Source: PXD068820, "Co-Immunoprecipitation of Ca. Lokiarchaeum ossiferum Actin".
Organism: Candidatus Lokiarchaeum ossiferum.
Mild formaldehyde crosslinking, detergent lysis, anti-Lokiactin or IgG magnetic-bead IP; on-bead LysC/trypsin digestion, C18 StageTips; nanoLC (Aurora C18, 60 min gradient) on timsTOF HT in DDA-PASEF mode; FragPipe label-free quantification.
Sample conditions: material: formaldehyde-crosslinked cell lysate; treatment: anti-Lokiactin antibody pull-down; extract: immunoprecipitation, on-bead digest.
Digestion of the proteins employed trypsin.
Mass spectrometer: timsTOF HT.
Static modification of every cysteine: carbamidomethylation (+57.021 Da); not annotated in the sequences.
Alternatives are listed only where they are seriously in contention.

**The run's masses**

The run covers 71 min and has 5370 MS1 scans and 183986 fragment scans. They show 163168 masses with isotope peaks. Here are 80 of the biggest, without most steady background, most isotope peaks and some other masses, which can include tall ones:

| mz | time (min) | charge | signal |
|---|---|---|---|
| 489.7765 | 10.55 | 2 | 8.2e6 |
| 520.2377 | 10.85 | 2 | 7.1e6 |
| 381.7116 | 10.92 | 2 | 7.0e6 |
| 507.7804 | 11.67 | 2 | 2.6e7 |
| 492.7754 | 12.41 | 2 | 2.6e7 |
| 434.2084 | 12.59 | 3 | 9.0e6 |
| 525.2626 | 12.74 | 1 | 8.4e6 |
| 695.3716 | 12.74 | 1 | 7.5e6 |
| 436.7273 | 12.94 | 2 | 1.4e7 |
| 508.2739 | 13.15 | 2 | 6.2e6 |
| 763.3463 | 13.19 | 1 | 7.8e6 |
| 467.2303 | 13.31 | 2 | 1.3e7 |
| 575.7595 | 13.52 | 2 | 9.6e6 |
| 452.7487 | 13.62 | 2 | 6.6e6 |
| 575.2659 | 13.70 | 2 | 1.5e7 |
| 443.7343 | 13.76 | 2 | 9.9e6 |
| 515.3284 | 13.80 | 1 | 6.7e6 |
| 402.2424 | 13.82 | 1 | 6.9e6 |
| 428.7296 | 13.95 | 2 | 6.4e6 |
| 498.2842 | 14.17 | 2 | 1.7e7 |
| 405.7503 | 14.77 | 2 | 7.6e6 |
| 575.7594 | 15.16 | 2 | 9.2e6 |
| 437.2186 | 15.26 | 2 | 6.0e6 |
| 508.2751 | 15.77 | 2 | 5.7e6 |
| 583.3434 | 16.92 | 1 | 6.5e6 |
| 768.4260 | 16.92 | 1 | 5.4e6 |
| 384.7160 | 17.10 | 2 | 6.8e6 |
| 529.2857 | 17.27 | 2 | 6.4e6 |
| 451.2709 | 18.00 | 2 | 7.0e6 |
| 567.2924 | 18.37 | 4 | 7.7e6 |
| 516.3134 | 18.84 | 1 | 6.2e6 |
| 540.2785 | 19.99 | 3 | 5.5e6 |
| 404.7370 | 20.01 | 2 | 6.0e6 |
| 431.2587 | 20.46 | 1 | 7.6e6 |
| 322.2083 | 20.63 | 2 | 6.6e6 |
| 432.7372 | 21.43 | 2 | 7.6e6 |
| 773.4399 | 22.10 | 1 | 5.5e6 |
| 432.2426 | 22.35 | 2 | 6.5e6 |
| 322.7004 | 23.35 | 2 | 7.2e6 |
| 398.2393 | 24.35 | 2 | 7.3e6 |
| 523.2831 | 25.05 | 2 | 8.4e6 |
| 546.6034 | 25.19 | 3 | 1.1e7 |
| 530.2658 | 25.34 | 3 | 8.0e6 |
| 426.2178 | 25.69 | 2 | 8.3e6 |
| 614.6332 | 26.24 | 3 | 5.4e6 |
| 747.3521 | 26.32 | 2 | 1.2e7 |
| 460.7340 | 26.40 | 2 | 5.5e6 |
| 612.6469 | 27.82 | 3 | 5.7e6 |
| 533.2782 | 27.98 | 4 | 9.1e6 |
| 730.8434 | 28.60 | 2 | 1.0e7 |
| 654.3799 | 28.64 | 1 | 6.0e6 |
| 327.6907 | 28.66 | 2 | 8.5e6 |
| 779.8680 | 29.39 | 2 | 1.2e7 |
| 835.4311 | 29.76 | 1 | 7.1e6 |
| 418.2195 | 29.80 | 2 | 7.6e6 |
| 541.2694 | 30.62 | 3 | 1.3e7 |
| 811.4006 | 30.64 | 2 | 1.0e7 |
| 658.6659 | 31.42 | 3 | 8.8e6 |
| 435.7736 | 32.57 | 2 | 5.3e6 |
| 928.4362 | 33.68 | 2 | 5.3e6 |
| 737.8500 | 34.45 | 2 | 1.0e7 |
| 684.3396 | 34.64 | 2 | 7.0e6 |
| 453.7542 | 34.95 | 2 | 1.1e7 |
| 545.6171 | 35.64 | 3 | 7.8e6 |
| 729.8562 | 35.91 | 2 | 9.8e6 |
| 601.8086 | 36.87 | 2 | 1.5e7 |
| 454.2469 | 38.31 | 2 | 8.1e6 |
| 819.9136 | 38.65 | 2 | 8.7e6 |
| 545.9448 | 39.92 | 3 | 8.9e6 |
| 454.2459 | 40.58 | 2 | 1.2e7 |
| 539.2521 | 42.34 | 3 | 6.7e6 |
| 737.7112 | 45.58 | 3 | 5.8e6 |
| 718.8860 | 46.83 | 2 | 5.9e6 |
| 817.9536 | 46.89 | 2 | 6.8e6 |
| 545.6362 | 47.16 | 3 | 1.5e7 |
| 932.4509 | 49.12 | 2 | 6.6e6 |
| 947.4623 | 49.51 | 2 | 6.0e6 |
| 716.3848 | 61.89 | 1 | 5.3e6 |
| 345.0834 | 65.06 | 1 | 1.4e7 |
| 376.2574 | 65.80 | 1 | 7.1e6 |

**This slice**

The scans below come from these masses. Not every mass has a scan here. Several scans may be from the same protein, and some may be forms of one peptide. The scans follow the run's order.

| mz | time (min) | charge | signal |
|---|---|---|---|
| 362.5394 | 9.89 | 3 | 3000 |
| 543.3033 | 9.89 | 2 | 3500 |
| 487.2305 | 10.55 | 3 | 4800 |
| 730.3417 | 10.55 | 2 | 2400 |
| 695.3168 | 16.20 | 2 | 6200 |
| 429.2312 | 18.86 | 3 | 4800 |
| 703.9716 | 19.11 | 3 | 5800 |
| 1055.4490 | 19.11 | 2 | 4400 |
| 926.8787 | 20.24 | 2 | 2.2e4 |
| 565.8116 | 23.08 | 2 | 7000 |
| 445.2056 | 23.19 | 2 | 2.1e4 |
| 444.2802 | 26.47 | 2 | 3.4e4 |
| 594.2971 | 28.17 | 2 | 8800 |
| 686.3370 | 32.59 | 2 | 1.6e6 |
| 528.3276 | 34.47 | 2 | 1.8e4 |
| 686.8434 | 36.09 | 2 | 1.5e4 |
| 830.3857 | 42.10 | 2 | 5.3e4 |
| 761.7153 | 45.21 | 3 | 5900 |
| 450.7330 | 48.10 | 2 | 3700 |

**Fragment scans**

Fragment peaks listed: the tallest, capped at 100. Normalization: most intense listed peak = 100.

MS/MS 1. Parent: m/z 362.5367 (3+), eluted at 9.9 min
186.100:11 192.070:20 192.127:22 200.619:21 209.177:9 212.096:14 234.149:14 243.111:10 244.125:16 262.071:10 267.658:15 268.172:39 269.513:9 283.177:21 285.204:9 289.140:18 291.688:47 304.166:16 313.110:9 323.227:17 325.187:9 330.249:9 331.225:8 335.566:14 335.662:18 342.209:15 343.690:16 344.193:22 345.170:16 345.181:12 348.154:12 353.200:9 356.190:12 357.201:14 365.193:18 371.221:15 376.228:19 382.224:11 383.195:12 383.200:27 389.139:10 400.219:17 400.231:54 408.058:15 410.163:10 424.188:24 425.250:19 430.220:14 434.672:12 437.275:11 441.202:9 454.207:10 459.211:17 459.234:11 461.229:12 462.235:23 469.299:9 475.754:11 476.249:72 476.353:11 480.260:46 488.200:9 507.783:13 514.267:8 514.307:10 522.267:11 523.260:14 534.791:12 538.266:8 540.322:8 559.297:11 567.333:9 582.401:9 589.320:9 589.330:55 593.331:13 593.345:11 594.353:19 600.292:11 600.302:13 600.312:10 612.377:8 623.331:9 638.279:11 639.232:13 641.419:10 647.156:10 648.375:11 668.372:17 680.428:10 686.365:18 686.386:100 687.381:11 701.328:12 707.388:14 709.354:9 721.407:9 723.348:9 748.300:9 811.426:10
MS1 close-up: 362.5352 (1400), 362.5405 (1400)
Peptide call: KRDPINQSK, probability 0.90
Source protein: Chromosome partition protein Smc (NEF87_001192, A0ABY6HPT7)
Peaks accounted for: 234.149 y2 | 476.249 y4 | 589.330 y5 | 686.386 y6 | 285.204 b2 | 400.231 b3 | 200.619 b3 2+ | 344.193 y3-H2O | 345.181 y3-NH3 | 668.372 y6-H2O | 382.224 b3-H2O | 383.200 b3-NH3 | 480.260 b4-NH3 | 593.345 b5-NH3 | 707.388 b6-NH3 | 325.187 internal PIN

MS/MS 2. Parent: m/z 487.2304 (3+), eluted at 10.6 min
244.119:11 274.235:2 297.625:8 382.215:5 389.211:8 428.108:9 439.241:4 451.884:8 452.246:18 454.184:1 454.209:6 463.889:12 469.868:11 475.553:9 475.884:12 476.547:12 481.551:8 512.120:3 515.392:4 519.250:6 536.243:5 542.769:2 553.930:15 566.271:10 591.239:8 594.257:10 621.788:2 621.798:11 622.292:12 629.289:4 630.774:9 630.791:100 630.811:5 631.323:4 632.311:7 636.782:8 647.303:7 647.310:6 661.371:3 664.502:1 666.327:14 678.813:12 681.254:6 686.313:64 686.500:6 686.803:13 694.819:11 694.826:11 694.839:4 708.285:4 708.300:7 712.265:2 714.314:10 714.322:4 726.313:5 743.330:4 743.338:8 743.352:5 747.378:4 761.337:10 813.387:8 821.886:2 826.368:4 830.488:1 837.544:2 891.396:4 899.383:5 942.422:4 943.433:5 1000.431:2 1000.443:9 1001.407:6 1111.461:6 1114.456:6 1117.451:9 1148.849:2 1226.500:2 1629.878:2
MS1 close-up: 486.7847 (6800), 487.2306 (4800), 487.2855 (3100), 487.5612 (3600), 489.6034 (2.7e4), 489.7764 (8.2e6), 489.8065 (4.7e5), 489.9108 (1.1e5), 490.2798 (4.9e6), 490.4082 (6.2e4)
Peptide call: AQENRDVEEQNK, probability 0.99
Source protein: Chromosome partition protein Smc (NEF87_001192, A0ABY6HPT7)
Peaks accounted for: 389.211 y3 | 647.303 y5 | 566.271 y9 2+ | 630.791 y10 2+ | 694.826 y11 2+ | 714.314 b6 | 813.387 b7 | 942.422 b8 | 536.243 b9 2+ | 629.289 y5-H2O | 621.788 y10-H2O 2+ | 622.292 y10-NH3 2+ | 686.313 y11-NH3 2+ | 481.551 parent-NH3 3+ | 943.433 b8 iso1

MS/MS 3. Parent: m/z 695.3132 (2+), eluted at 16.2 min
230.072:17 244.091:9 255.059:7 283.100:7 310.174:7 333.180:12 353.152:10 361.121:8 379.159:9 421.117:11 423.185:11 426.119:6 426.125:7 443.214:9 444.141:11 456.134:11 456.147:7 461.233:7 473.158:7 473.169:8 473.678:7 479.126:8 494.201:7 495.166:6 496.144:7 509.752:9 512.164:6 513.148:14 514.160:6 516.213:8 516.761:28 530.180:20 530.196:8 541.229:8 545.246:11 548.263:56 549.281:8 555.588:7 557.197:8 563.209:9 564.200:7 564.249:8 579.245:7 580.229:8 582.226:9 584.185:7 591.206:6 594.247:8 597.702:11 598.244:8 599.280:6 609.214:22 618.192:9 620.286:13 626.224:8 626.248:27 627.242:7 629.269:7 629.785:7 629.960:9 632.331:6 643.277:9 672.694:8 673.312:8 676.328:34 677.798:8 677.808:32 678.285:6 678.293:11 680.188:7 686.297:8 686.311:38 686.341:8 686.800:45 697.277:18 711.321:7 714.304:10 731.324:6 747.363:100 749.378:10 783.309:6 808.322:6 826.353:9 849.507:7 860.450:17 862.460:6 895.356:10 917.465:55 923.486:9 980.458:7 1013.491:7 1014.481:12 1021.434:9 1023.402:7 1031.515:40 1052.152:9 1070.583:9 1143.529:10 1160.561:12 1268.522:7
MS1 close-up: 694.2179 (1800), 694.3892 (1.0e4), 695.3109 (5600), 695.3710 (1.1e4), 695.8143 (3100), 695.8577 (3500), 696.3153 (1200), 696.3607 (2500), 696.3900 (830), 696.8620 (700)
Peptide call: DNENGLAQSQGEK, probability 0.99
Source protein: Chromosome partition protein Smc (NEF87_001192, A0ABY6HPT7)
Peaks accounted for: 333.180 y3 | 461.233 y4 | 548.263 y5 | 676.328 y6 | 747.363 y7 | 860.450 y8 | 917.465 y9 | 1031.515 y10 | 1160.561 y11 | 473.158 b4 | 530.180 b5 | 643.277 b6 | 714.304 b7 | 1013.491 y10-H2O | 1014.481 y10-NH3 | 1143.529 y11-NH3 | 456.134 b4-NH3 | 512.164 b5-H2O | 513.148 b5-NH3 | 626.248 b6-NH3 | 697.277 b7-NH3 | 686.311 parent-H2O 2+ | 686.800 parent-NH3 2+ | 244.091 internal NE

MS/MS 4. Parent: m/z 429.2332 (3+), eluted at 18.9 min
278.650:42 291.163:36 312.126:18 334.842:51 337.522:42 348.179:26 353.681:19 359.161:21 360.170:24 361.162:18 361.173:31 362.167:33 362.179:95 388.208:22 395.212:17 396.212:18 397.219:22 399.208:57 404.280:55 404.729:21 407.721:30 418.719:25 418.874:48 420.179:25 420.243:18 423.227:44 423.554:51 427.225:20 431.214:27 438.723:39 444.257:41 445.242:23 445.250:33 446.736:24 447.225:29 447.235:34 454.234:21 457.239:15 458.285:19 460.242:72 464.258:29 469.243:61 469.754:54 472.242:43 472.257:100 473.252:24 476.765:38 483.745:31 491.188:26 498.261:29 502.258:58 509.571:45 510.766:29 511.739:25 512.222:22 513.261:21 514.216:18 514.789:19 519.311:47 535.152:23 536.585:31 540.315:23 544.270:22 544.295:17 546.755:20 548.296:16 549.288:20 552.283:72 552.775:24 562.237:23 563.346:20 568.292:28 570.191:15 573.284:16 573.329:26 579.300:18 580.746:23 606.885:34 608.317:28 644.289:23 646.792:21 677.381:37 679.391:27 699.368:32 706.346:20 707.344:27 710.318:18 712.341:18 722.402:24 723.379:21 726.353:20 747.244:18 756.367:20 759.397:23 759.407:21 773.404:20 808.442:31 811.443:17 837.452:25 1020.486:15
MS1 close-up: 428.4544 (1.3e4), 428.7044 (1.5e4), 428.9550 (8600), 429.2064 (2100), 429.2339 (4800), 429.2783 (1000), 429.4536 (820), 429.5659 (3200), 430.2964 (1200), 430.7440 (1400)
Peptide call: RDSLHNLTTTK, probability 0.98
Source protein: Chromosome partition protein Smc (NEF87_001192, A0ABY6HPT7)
Peaks accounted for: 563.346 y5 | 677.381 y6 | 407.721 y7 2+ | 464.258 y8 2+ | 359.161 b3 | 472.257 b4 | 362.179 b6 2+ | 418.719 b7 2+ | 469.243 b8 2+ | 399.208 y7-NH3 2+ | 454.234 b4-H2O | 460.242 b8-H2O 2+ | 510.766 b9-H2O 2+ | 423.227 parent-H2O 3+ | 423.554 parent-NH3 3+

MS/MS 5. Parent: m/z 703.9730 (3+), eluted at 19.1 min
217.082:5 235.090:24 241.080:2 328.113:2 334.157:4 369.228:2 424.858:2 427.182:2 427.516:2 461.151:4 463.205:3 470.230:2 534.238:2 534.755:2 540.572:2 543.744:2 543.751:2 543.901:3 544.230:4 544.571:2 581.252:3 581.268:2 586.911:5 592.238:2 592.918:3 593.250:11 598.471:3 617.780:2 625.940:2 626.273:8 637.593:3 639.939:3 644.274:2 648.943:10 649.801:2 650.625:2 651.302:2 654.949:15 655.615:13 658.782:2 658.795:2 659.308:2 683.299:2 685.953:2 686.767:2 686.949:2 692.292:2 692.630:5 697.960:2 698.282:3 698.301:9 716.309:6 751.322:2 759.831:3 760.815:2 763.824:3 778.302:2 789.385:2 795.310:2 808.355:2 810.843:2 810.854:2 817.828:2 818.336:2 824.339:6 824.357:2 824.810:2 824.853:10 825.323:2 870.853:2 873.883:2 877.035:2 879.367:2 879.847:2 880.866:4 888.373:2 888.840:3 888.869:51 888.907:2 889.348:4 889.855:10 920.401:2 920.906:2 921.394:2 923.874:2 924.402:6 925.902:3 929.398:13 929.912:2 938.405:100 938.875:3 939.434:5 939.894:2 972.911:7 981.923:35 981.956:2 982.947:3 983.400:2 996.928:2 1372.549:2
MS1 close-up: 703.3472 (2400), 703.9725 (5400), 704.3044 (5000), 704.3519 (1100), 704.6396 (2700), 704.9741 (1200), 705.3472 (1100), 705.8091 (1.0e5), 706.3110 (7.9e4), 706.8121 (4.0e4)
Peptide call: EKKPSEEEETEDSEEVSE, probability 0.90
Source protein: Large ribosomal subunit protein eL32 (NEF87_003551, A0ABY6HXH2)
Peaks accounted for: 235.090 y2 | 334.157 y3 | 463.205 y4 | 592.238 y5 | 543.751 b9 2+ | 658.795 b11 2+ | 716.309 b12 2+ | 759.831 b13 2+ | 824.339 b14 2+ | 888.869 b15 2+ | 938.405 b16 2+ | 981.923 b17 2+ | 217.082 y2-H2O | 939.434 b8-H2O | 470.230 b8-H2O 2+ | 534.755 b9-H2O 2+ | 649.801 b11-H2O 2+ | 751.322 b13-NH3 2+ | 879.847 b15-H2O 2+ | 929.398 b16-H2O 2+ | 972.911 b17-H2O 2+ | 697.960 parent-H2O 3+ | 698.282 parent-NH3 3+ | 461.151 internal EDSE

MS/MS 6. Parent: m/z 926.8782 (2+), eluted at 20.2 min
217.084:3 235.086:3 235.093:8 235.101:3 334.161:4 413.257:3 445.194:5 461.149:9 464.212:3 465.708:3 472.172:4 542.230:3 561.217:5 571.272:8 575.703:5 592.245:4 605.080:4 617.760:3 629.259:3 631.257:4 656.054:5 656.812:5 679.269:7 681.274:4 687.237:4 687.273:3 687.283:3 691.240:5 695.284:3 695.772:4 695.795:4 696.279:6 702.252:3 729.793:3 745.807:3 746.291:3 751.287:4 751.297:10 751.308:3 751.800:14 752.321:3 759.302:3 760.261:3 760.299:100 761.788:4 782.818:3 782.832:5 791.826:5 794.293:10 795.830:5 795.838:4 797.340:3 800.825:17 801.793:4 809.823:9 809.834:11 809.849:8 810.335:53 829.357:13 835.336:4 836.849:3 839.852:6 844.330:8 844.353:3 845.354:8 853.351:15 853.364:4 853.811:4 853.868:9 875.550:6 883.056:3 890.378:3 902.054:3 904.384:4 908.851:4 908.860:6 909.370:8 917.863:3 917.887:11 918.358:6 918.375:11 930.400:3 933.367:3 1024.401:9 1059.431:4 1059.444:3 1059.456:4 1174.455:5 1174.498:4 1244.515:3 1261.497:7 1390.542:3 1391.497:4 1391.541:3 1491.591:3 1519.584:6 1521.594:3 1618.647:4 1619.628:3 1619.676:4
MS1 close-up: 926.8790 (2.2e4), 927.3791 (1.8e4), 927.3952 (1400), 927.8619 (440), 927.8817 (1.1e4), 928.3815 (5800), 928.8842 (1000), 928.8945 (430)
Relative to scan 5, the neutral mass is about 257.16 Da lighter. Recurring here: scan 5's y2, y3 and y5. Moved by the same mass, divided by the ion's charge: scan 5's b13 2+ to 631.257 (b11 2+ here), b14 2+ to 695.772 (b12 2+ here), b15 2+ to 760.299 (b13 2+ here), b16 2+ to 809.834 (b14 2+ here), b17 2+ to 853.351 (b15 2+ here).
Peptide call: KPSEEEETEDSEEVSE, probability 0.99
Source protein: Large ribosomal subunit protein eL32 (NEF87_003551, A0ABY6HXH2)
Peaks accounted for: 235.093 y2 | 334.161 y3 | 592.245 y5 | 679.269 y6 | 794.293 y7 | 1024.401 y9 | 571.272 b5 | 829.357 b7 | 930.400 b8 | 465.708 b8 2+ | 1059.444 b9 | 1174.455 b10 | 1261.497 b11 | 631.257 b11 2+ | 1390.542 b12 | 695.772 b12 2+ | 1519.584 b13 | 760.299 b13 2+ | 1618.647 b14 | 809.834 b14 2+ | 853.351 b15 2+ | 217.084 y2-H2O | 445.194 y4-H2O | 687.273 b12-NH3 2+ | 751.297 b13-H2O 2+ | 751.800 b13-NH3 2+ | 800.825 b14-H2O 2+ | 844.353 b15-H2O 2+ | 1491.591 a13 | 917.863 parent-H2O 2+ | 918.358 parent-NH3 2+ | 461.149 internal EDSE | 696.279 b12 2+ iso1 | 1391.541 b12 iso1

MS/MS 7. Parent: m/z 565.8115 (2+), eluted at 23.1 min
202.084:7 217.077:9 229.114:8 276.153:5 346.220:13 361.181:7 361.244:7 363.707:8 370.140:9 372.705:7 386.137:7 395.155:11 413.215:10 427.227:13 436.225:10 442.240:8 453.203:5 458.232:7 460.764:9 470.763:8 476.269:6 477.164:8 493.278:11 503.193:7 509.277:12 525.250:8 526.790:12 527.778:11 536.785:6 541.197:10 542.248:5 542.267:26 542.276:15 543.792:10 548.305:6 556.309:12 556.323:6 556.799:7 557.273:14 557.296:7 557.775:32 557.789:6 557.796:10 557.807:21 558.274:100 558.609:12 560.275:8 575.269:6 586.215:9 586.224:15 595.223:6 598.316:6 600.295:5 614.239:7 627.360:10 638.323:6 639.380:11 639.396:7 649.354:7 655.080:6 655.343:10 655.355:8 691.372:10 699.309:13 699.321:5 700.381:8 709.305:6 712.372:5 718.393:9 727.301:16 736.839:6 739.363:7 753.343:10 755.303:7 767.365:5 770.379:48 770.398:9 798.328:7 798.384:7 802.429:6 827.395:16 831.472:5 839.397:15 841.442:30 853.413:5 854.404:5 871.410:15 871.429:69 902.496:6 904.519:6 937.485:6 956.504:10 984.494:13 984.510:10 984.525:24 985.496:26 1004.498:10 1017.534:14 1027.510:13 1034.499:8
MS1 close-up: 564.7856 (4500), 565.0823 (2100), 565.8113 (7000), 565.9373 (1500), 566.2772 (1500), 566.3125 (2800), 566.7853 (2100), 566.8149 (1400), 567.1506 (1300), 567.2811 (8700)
Peptide call: RANAELDTLK, probability 0.99
Source protein: Chromosome partition protein Smc (NEF87_001192, A0ABY6HPT7)
Peaks accounted for: 361.244 y3 | 476.269 y4 | 718.393 y6 | 542.267 b5 | 655.355 b6 | 770.379 b7 | 871.429 b8 | 436.225 b8 2+ | 984.510 b9 | 700.381 y6-H2O | 956.504 y9-H2O | 525.250 b5-NH3 | 638.323 b6-NH3 | 753.343 b7-NH3 | 853.413 b8-H2O | 854.404 b8-NH3 | 627.360 a6 | 556.799 parent-H2O 2+ | 557.296 parent-NH3 2+

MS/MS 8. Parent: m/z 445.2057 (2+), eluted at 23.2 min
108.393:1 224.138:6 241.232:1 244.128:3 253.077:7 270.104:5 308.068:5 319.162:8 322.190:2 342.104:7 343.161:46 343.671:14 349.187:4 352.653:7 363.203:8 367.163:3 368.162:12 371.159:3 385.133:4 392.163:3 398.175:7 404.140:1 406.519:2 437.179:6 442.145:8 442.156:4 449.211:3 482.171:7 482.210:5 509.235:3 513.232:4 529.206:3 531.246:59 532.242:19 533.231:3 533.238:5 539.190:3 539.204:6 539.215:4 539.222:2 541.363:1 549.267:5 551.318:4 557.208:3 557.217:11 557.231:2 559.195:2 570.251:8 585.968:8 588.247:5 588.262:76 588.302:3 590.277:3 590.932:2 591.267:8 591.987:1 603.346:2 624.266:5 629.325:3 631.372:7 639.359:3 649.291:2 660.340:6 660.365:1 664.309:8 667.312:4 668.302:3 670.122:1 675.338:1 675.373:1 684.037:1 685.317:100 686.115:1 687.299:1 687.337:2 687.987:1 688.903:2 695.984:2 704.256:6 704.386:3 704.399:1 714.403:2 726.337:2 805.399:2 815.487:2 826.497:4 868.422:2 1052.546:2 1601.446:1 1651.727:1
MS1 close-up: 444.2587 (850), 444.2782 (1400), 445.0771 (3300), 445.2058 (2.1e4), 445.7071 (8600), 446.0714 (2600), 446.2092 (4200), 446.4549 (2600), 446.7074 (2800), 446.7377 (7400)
Peptide call: GFPGPDGDK, probability 0.95
Source protein: Large ribosomal subunit protein uL15 (rpl15, A0ABY6HUT0)
Peaks accounted for: 319.162 y3 | 531.246 y5 | 588.262 y6 | 685.317 y7 | 343.161 y7 2+ | 244.128 y2-H2O | 513.232 y5-H2O | 570.251 y6-H2O | 667.312 y7-H2O | 367.163 internal PGPD | 539.215 internal PGPDGD

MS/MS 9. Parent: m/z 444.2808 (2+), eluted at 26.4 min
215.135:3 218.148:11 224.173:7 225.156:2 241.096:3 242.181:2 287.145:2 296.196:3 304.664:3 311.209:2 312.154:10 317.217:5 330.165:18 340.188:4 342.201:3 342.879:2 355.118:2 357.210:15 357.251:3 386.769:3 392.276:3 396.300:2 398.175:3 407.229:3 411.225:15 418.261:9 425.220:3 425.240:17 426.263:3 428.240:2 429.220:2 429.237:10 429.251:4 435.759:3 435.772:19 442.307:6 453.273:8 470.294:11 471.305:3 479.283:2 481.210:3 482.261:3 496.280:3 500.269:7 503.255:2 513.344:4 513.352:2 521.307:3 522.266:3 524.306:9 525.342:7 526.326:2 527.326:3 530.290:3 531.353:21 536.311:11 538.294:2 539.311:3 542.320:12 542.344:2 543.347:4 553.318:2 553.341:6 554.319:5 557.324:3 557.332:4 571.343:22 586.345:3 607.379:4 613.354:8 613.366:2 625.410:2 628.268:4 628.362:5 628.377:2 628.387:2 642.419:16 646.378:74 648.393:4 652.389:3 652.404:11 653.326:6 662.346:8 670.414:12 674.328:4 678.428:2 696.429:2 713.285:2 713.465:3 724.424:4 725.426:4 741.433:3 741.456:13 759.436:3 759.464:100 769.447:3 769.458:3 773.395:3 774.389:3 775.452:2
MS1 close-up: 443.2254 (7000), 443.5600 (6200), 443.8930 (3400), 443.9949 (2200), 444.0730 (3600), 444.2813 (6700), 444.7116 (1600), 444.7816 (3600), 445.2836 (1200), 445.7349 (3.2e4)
Peptide call: KLDITVAK, probability 0.99
Source protein: Large ribosomal subunit protein uL15 (rpl15, A0ABY6HUT0)
Peaks accounted for: 218.148 y2 | 317.217 y3 | 418.261 y4 | 531.353 y5 | 646.378 y6 | 759.464 y7 | 357.210 b3 | 470.294 b4 | 571.343 b5 | 670.414 b6 | 741.456 b7 | 513.344 y5-H2O | 628.362 y6-H2O | 224.173 b2-H2O | 225.156 b2-NH3 | 340.188 b3-NH3 | 453.273 b4-NH3 | 553.341 b5-H2O | 554.319 b5-NH3 | 652.404 b6-H2O | 724.424 b7-NH3 | 543.347 a5 | 642.419 a6 | 435.772 parent-NH3 2+ | 312.154 internal DIT-H2O | 330.165 internal DIT | 342.201 internal LDI

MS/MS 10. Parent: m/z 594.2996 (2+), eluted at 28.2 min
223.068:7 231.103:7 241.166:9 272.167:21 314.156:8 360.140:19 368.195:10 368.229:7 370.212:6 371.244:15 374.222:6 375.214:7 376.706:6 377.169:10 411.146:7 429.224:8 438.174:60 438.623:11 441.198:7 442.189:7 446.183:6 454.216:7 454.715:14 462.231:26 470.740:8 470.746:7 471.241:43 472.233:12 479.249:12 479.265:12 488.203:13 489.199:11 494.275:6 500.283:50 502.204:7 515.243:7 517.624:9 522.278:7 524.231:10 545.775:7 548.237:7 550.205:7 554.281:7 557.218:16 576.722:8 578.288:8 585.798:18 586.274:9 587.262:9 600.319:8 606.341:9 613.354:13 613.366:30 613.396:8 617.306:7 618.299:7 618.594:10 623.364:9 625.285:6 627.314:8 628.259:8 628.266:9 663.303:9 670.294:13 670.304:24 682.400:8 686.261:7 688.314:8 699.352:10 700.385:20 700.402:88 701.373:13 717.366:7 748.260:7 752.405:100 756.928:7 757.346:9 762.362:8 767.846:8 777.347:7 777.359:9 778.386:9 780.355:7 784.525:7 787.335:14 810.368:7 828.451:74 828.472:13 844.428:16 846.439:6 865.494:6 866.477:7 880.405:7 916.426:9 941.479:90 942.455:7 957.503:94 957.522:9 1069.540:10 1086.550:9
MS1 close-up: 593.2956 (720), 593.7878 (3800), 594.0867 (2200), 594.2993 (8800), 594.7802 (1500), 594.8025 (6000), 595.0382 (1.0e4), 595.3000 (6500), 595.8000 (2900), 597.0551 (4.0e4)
Peptide call: TEEQSIEVPR, probability 0.99
Source protein: Uncharacterized protein (NEF87_002365, A0ABY6HRD8)
Peaks accounted for: 272.167 y2 | 371.244 y3 | 500.283 y4 | 613.366 y5 | 700.402 y6 | 828.451 y7 | 957.503 y8 | 479.249 y8 2+ | 1086.550 y9 | 360.140 b3 | 488.203 b4 | 688.314 b6 | 916.426 b8 | 682.400 y6-H2O | 470.740 y8-NH3 2+ | 557.218 b5-H2O | 670.304 b6-H2O

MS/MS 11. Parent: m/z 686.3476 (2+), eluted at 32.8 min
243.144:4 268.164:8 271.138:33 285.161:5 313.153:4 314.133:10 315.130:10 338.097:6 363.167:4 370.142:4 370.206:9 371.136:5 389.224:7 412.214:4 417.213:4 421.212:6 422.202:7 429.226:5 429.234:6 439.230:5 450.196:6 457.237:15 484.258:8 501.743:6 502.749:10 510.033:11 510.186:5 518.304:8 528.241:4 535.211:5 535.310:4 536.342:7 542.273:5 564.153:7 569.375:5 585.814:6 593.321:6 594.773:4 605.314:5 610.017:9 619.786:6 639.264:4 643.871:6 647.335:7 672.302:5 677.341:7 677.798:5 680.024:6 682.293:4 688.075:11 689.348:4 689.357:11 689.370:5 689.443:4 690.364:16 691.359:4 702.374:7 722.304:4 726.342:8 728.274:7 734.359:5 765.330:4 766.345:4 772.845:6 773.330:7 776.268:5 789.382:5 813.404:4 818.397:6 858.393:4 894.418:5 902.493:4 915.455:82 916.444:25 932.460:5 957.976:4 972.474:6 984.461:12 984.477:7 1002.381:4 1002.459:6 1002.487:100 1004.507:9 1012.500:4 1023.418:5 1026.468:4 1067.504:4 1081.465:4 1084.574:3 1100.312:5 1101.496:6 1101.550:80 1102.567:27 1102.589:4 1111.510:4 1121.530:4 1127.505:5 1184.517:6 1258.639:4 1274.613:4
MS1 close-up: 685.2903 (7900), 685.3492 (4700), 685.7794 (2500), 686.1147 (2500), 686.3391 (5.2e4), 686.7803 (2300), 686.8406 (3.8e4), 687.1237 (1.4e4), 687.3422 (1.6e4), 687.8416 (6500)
Peptide call: NGVVSPEPGFGSPK, probability 0.90
Source protein: Large ribosomal subunit protein eL32 (NEF87_003551, A0ABY6HXH2)
Peaks accounted for: 689.357 y7 | 818.397 y8 | 915.455 y9 | 1002.487 y10 | 501.743 y10 2+ | 1101.550 y11 | 271.138 b3 | 370.206 b4 | 457.237 b5 | 984.477 b10 | 542.273 y11-H2O 2+ | 439.230 b5-H2O | 243.144 a3 | 677.341 parent-H2O 2+ | 314.133 internal SPE | 528.241 internal PEPGF

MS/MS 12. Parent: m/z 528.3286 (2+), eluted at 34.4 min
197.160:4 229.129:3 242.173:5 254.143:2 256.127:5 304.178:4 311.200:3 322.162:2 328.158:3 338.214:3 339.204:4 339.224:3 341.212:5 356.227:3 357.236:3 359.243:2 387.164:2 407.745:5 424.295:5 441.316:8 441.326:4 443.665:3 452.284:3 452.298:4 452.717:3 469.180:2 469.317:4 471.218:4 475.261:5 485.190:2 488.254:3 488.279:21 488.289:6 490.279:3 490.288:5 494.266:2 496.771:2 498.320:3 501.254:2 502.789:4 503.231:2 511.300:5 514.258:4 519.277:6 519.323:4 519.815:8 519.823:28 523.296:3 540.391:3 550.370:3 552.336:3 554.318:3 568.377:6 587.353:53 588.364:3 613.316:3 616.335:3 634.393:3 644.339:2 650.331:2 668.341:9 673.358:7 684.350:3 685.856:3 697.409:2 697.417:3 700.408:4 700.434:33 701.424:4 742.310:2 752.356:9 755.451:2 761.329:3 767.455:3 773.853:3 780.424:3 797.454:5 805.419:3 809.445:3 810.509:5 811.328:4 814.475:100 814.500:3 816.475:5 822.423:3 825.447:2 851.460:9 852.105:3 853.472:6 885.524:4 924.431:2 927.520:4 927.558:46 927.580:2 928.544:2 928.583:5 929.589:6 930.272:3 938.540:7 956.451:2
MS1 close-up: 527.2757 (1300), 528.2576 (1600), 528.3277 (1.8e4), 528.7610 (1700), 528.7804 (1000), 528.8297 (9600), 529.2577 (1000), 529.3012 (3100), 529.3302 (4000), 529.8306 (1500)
Peptide call: KLNIVEIAR, probability 0.99
Source protein: Large ribosomal subunit protein eL32 (NEF87_003551, A0ABY6HXH2)
Peaks accounted for: 359.243 y3 | 488.279 y4 | 587.353 y5 | 700.434 y6 | 814.475 y7 | 407.745 y7 2+ | 927.558 y8 | 356.227 b3 | 469.317 b4 | 568.377 b5 | 697.417 b6 | 810.509 b7 | 229.129 y2-NH3 | 797.454 y7-NH3 | 338.214 b3-H2O | 339.204 b3-NH3 | 452.284 b4-NH3 | 550.370 b5-H2O | 441.316 a4 | 519.323 parent-H2O 2+ | 519.815 parent-NH3 2+

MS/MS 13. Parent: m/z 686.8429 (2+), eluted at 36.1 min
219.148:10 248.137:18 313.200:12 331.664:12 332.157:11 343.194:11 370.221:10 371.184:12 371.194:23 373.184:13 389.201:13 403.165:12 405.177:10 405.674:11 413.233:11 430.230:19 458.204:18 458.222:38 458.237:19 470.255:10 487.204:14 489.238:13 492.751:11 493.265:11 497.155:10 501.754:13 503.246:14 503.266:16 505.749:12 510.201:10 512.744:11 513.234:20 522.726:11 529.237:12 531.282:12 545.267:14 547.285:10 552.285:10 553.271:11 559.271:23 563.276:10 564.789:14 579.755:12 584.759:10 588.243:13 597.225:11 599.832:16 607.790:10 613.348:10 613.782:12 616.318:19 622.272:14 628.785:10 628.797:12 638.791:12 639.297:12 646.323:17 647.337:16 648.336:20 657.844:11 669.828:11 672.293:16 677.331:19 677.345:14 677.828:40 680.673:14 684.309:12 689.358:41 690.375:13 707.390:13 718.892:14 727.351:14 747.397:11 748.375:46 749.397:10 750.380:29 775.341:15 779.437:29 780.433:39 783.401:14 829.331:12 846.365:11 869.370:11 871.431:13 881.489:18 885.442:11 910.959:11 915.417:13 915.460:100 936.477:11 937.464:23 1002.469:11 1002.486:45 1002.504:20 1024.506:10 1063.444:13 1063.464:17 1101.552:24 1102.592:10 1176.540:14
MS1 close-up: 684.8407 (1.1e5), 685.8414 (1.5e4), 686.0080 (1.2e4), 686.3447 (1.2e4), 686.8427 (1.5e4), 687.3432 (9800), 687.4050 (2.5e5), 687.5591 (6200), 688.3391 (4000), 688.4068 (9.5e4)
Peptide call: N(+0.98)GVVSPEPGFGSPK, probability 0.35
Source protein: Large ribosomal subunit protein eL32 (NEF87_003551, A0ABY6HXH2), if the peptide is right
Peaks accounted for: 689.358 y7 | 915.460 y9 | 458.237 y9 2+ | 1002.486 y10 | 501.754 y10 2+ | 1101.552 y11 | 371.194 b4 | 458.222 b5 | 684.309 b7 | 492.751 y10-H2O 2+ | 343.194 a4 | 430.230 a5 | 677.828 parent-H2O 2+

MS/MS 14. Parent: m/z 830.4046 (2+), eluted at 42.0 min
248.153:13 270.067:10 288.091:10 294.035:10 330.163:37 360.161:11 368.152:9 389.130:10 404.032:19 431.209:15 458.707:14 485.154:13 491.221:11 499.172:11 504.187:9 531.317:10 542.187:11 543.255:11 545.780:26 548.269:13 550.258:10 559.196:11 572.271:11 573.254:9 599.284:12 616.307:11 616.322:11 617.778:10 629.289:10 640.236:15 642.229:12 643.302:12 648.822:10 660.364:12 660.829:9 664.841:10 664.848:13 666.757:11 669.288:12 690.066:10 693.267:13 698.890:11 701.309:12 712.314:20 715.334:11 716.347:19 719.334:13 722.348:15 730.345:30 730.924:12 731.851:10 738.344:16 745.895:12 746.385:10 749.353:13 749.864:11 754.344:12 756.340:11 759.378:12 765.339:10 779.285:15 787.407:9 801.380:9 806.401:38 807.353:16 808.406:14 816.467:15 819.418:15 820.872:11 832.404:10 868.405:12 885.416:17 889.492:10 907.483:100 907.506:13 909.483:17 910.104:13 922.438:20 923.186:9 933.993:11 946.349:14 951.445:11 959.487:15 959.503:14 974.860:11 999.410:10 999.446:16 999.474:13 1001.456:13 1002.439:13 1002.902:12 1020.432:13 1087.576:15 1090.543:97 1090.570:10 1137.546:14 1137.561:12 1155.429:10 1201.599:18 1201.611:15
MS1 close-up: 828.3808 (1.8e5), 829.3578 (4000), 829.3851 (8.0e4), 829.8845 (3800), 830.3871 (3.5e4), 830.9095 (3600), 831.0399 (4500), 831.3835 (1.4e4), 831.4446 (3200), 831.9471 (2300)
Peptide call: SIEENQADIEAALEK, probability 0.90
Source protein: Chromosome partition protein Smc (NEF87_001192, A0ABY6HPT7)
Peaks accounted for: 531.317 y5 | 660.364 y6 | 959.503 y9 | 1087.576 y10 | 1201.611 y11 | 730.345 y13 2+ | 330.163 b3 | 573.254 b5 | 701.309 b6 | 754.344 b7-H2O

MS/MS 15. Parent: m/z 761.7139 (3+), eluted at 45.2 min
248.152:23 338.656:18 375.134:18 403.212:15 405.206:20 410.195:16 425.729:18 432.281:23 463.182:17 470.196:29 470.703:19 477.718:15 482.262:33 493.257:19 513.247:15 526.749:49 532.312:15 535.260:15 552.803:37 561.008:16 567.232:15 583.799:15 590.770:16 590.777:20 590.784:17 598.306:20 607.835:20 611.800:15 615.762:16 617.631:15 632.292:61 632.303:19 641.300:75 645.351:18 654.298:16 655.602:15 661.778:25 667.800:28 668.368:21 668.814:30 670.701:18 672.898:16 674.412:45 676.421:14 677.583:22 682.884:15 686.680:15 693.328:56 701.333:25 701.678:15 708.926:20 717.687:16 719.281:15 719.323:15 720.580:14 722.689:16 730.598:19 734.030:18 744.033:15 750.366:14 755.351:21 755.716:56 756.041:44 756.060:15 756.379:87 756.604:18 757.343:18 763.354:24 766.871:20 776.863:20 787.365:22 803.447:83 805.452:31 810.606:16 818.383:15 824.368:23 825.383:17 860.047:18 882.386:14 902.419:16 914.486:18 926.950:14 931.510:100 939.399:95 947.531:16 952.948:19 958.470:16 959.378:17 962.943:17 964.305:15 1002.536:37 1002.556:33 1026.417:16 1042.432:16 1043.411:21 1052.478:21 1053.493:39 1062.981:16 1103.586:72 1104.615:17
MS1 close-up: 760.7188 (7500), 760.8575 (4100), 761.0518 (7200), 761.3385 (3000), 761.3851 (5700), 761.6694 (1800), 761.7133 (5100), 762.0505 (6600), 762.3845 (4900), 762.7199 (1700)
Peptide call: VHQQAEMDLQTAQEELALTK, probability 0.99
Source protein: Chromosome partition protein Smc (NEF87_001192, A0ABY6HPT7)
Peaks accounted for: 432.281 y4 | 674.412 y6 | 803.447 y7 | 931.510 y8 | 1002.556 y9 | 1103.586 y10 | 493.257 b4 | 693.328 b6 | 824.368 b7 | 939.399 b8 | 470.196 b8 2+ | 1052.478 b9 | 526.749 b9 2+ | 590.777 b10 2+ | 641.300 b11 2+ | 914.486 y8-NH3 | 338.656 b6-NH3 2+ | 632.292 b11-H2O 2+ | 667.800 b12-H2O 2+ | 952.948 b17-H2O 2+ | 755.716 parent-H2O 3+ | 756.041 parent-NH3 3+ | 756.379 parent-NH3 3+ iso1

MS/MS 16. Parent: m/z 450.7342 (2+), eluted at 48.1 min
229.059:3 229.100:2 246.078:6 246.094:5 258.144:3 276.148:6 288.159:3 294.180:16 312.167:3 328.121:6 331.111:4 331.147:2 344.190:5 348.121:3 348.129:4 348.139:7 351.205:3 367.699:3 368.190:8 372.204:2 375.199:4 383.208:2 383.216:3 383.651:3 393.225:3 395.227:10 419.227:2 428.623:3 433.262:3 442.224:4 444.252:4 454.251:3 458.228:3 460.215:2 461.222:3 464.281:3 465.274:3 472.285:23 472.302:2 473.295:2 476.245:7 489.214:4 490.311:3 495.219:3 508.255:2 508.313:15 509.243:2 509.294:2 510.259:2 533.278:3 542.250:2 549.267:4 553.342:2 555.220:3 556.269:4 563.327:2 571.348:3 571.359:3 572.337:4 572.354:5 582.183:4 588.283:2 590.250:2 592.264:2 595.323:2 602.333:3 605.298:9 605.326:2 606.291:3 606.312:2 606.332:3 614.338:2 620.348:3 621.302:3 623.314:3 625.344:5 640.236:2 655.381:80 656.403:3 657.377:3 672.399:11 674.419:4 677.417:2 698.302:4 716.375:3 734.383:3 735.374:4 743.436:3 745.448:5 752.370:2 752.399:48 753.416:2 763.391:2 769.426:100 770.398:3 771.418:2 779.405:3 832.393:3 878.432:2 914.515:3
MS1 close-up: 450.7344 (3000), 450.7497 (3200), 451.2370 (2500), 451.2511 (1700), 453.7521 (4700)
Peptide call: MNFLTFK, probability 0.98
Source protein: Uncharacterized protein (NEF87_002365, A0ABY6HRD8)
Peaks accounted for: 294.180 y2 | 395.227 y3 | 508.313 y4 | 655.381 y5 | 769.426 y6 | 246.094 b2 | 490.311 y4-H2O | 752.399 y6-NH3 | 489.214 b4-NH3 | 442.224 parent-NH3 2+

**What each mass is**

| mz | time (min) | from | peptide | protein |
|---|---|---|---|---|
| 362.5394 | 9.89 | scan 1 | KRDPINQSK | Chromosome partition protein Smc (A0ABY6HPT7) |
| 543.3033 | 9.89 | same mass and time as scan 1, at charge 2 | KRDPINQSK | Chromosome partition protein Smc (A0ABY6HPT7) |
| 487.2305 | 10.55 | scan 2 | AQENRDVEEQNK | Chromosome partition protein Smc (A0ABY6HPT7) |
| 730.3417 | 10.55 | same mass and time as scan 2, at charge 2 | AQENRDVEEQNK | Chromosome partition protein Smc (A0ABY6HPT7) |
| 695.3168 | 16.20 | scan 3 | DNENGLAQSQGEK | Chromosome partition protein Smc (A0ABY6HPT7) |
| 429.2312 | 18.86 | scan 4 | RDSLHNLTTTK | Chromosome partition protein Smc (A0ABY6HPT7) |
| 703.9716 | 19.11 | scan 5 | EKKPSEEEETEDSEEVSE | Large ribosomal subunit protein eL32 (A0ABY6HXH2) |
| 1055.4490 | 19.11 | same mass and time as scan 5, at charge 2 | EKKPSEEEETEDSEEVSE | Large ribosomal subunit protein eL32 (A0ABY6HXH2) |
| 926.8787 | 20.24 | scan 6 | KPSEEEETEDSEEVSE | Large ribosomal subunit protein eL32 (A0ABY6HXH2) |
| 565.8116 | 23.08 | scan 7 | RANAELDTLK | Chromosome partition protein Smc (A0ABY6HPT7) |
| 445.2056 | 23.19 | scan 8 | GFPGPDGDK | rpl15 |
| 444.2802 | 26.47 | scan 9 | KLDITVAK | rpl15 |
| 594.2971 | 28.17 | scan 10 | TEEQSIEVPR | Uncharacterized protein (A0ABY6HRD8) |
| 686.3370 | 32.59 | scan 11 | NGVVSPEPGFGSPK | Large ribosomal subunit protein eL32 (A0ABY6HXH2) |
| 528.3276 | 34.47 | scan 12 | KLNIVEIAR | Large ribosomal subunit protein eL32 (A0ABY6HXH2) |
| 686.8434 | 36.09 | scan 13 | N(+0.98)GVVSPEPGFGSPK (only a guess) | Large ribosomal subunit protein eL32 (A0ABY6HXH2), if the peptide is right |
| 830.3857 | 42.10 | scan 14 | SIEENQADIEAALEK | Chromosome partition protein Smc (A0ABY6HPT7) |
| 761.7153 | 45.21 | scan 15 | VHQQAEMDLQTAQEELALTK | Chromosome partition protein Smc (A0ABY6HPT7) |
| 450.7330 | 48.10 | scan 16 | MNFLTFK | Uncharacterized protein (A0ABY6HRD8) |

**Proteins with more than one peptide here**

- Scans 1, 2, 3, 4, 7, 14 and 15: 7 peptides of Chromosome partition protein Smc (NEF87_001192, A0ABY6HPT7). These scans cover residues 778-788, 856-890, 966-975, 1010-1018, 1125-1137 and 1171-1182 of its 1260 residues.
- Scans 5, 6, 11 and 12: 4 peptides of Large ribosomal subunit protein eL32 (NEF87_003551, A0ABY6HXH2). These scans cover residues 57-70, 112-120 and 173-190 of its 190 residues. Scan 13 may belong here too.
- Scans 8 and 9: 2 peptides of Large ribosomal subunit protein uL15 (rpl15, A0ABY6HUT0). These scans cover residues 56-64 and 133-140 of its 163 residues.
- Scans 10 and 16: 2 peptides of Uncharacterized protein (NEF87_002365, A0ABY6HRD8). These scans cover residues 1-7 and 227-236 of its 341 residues.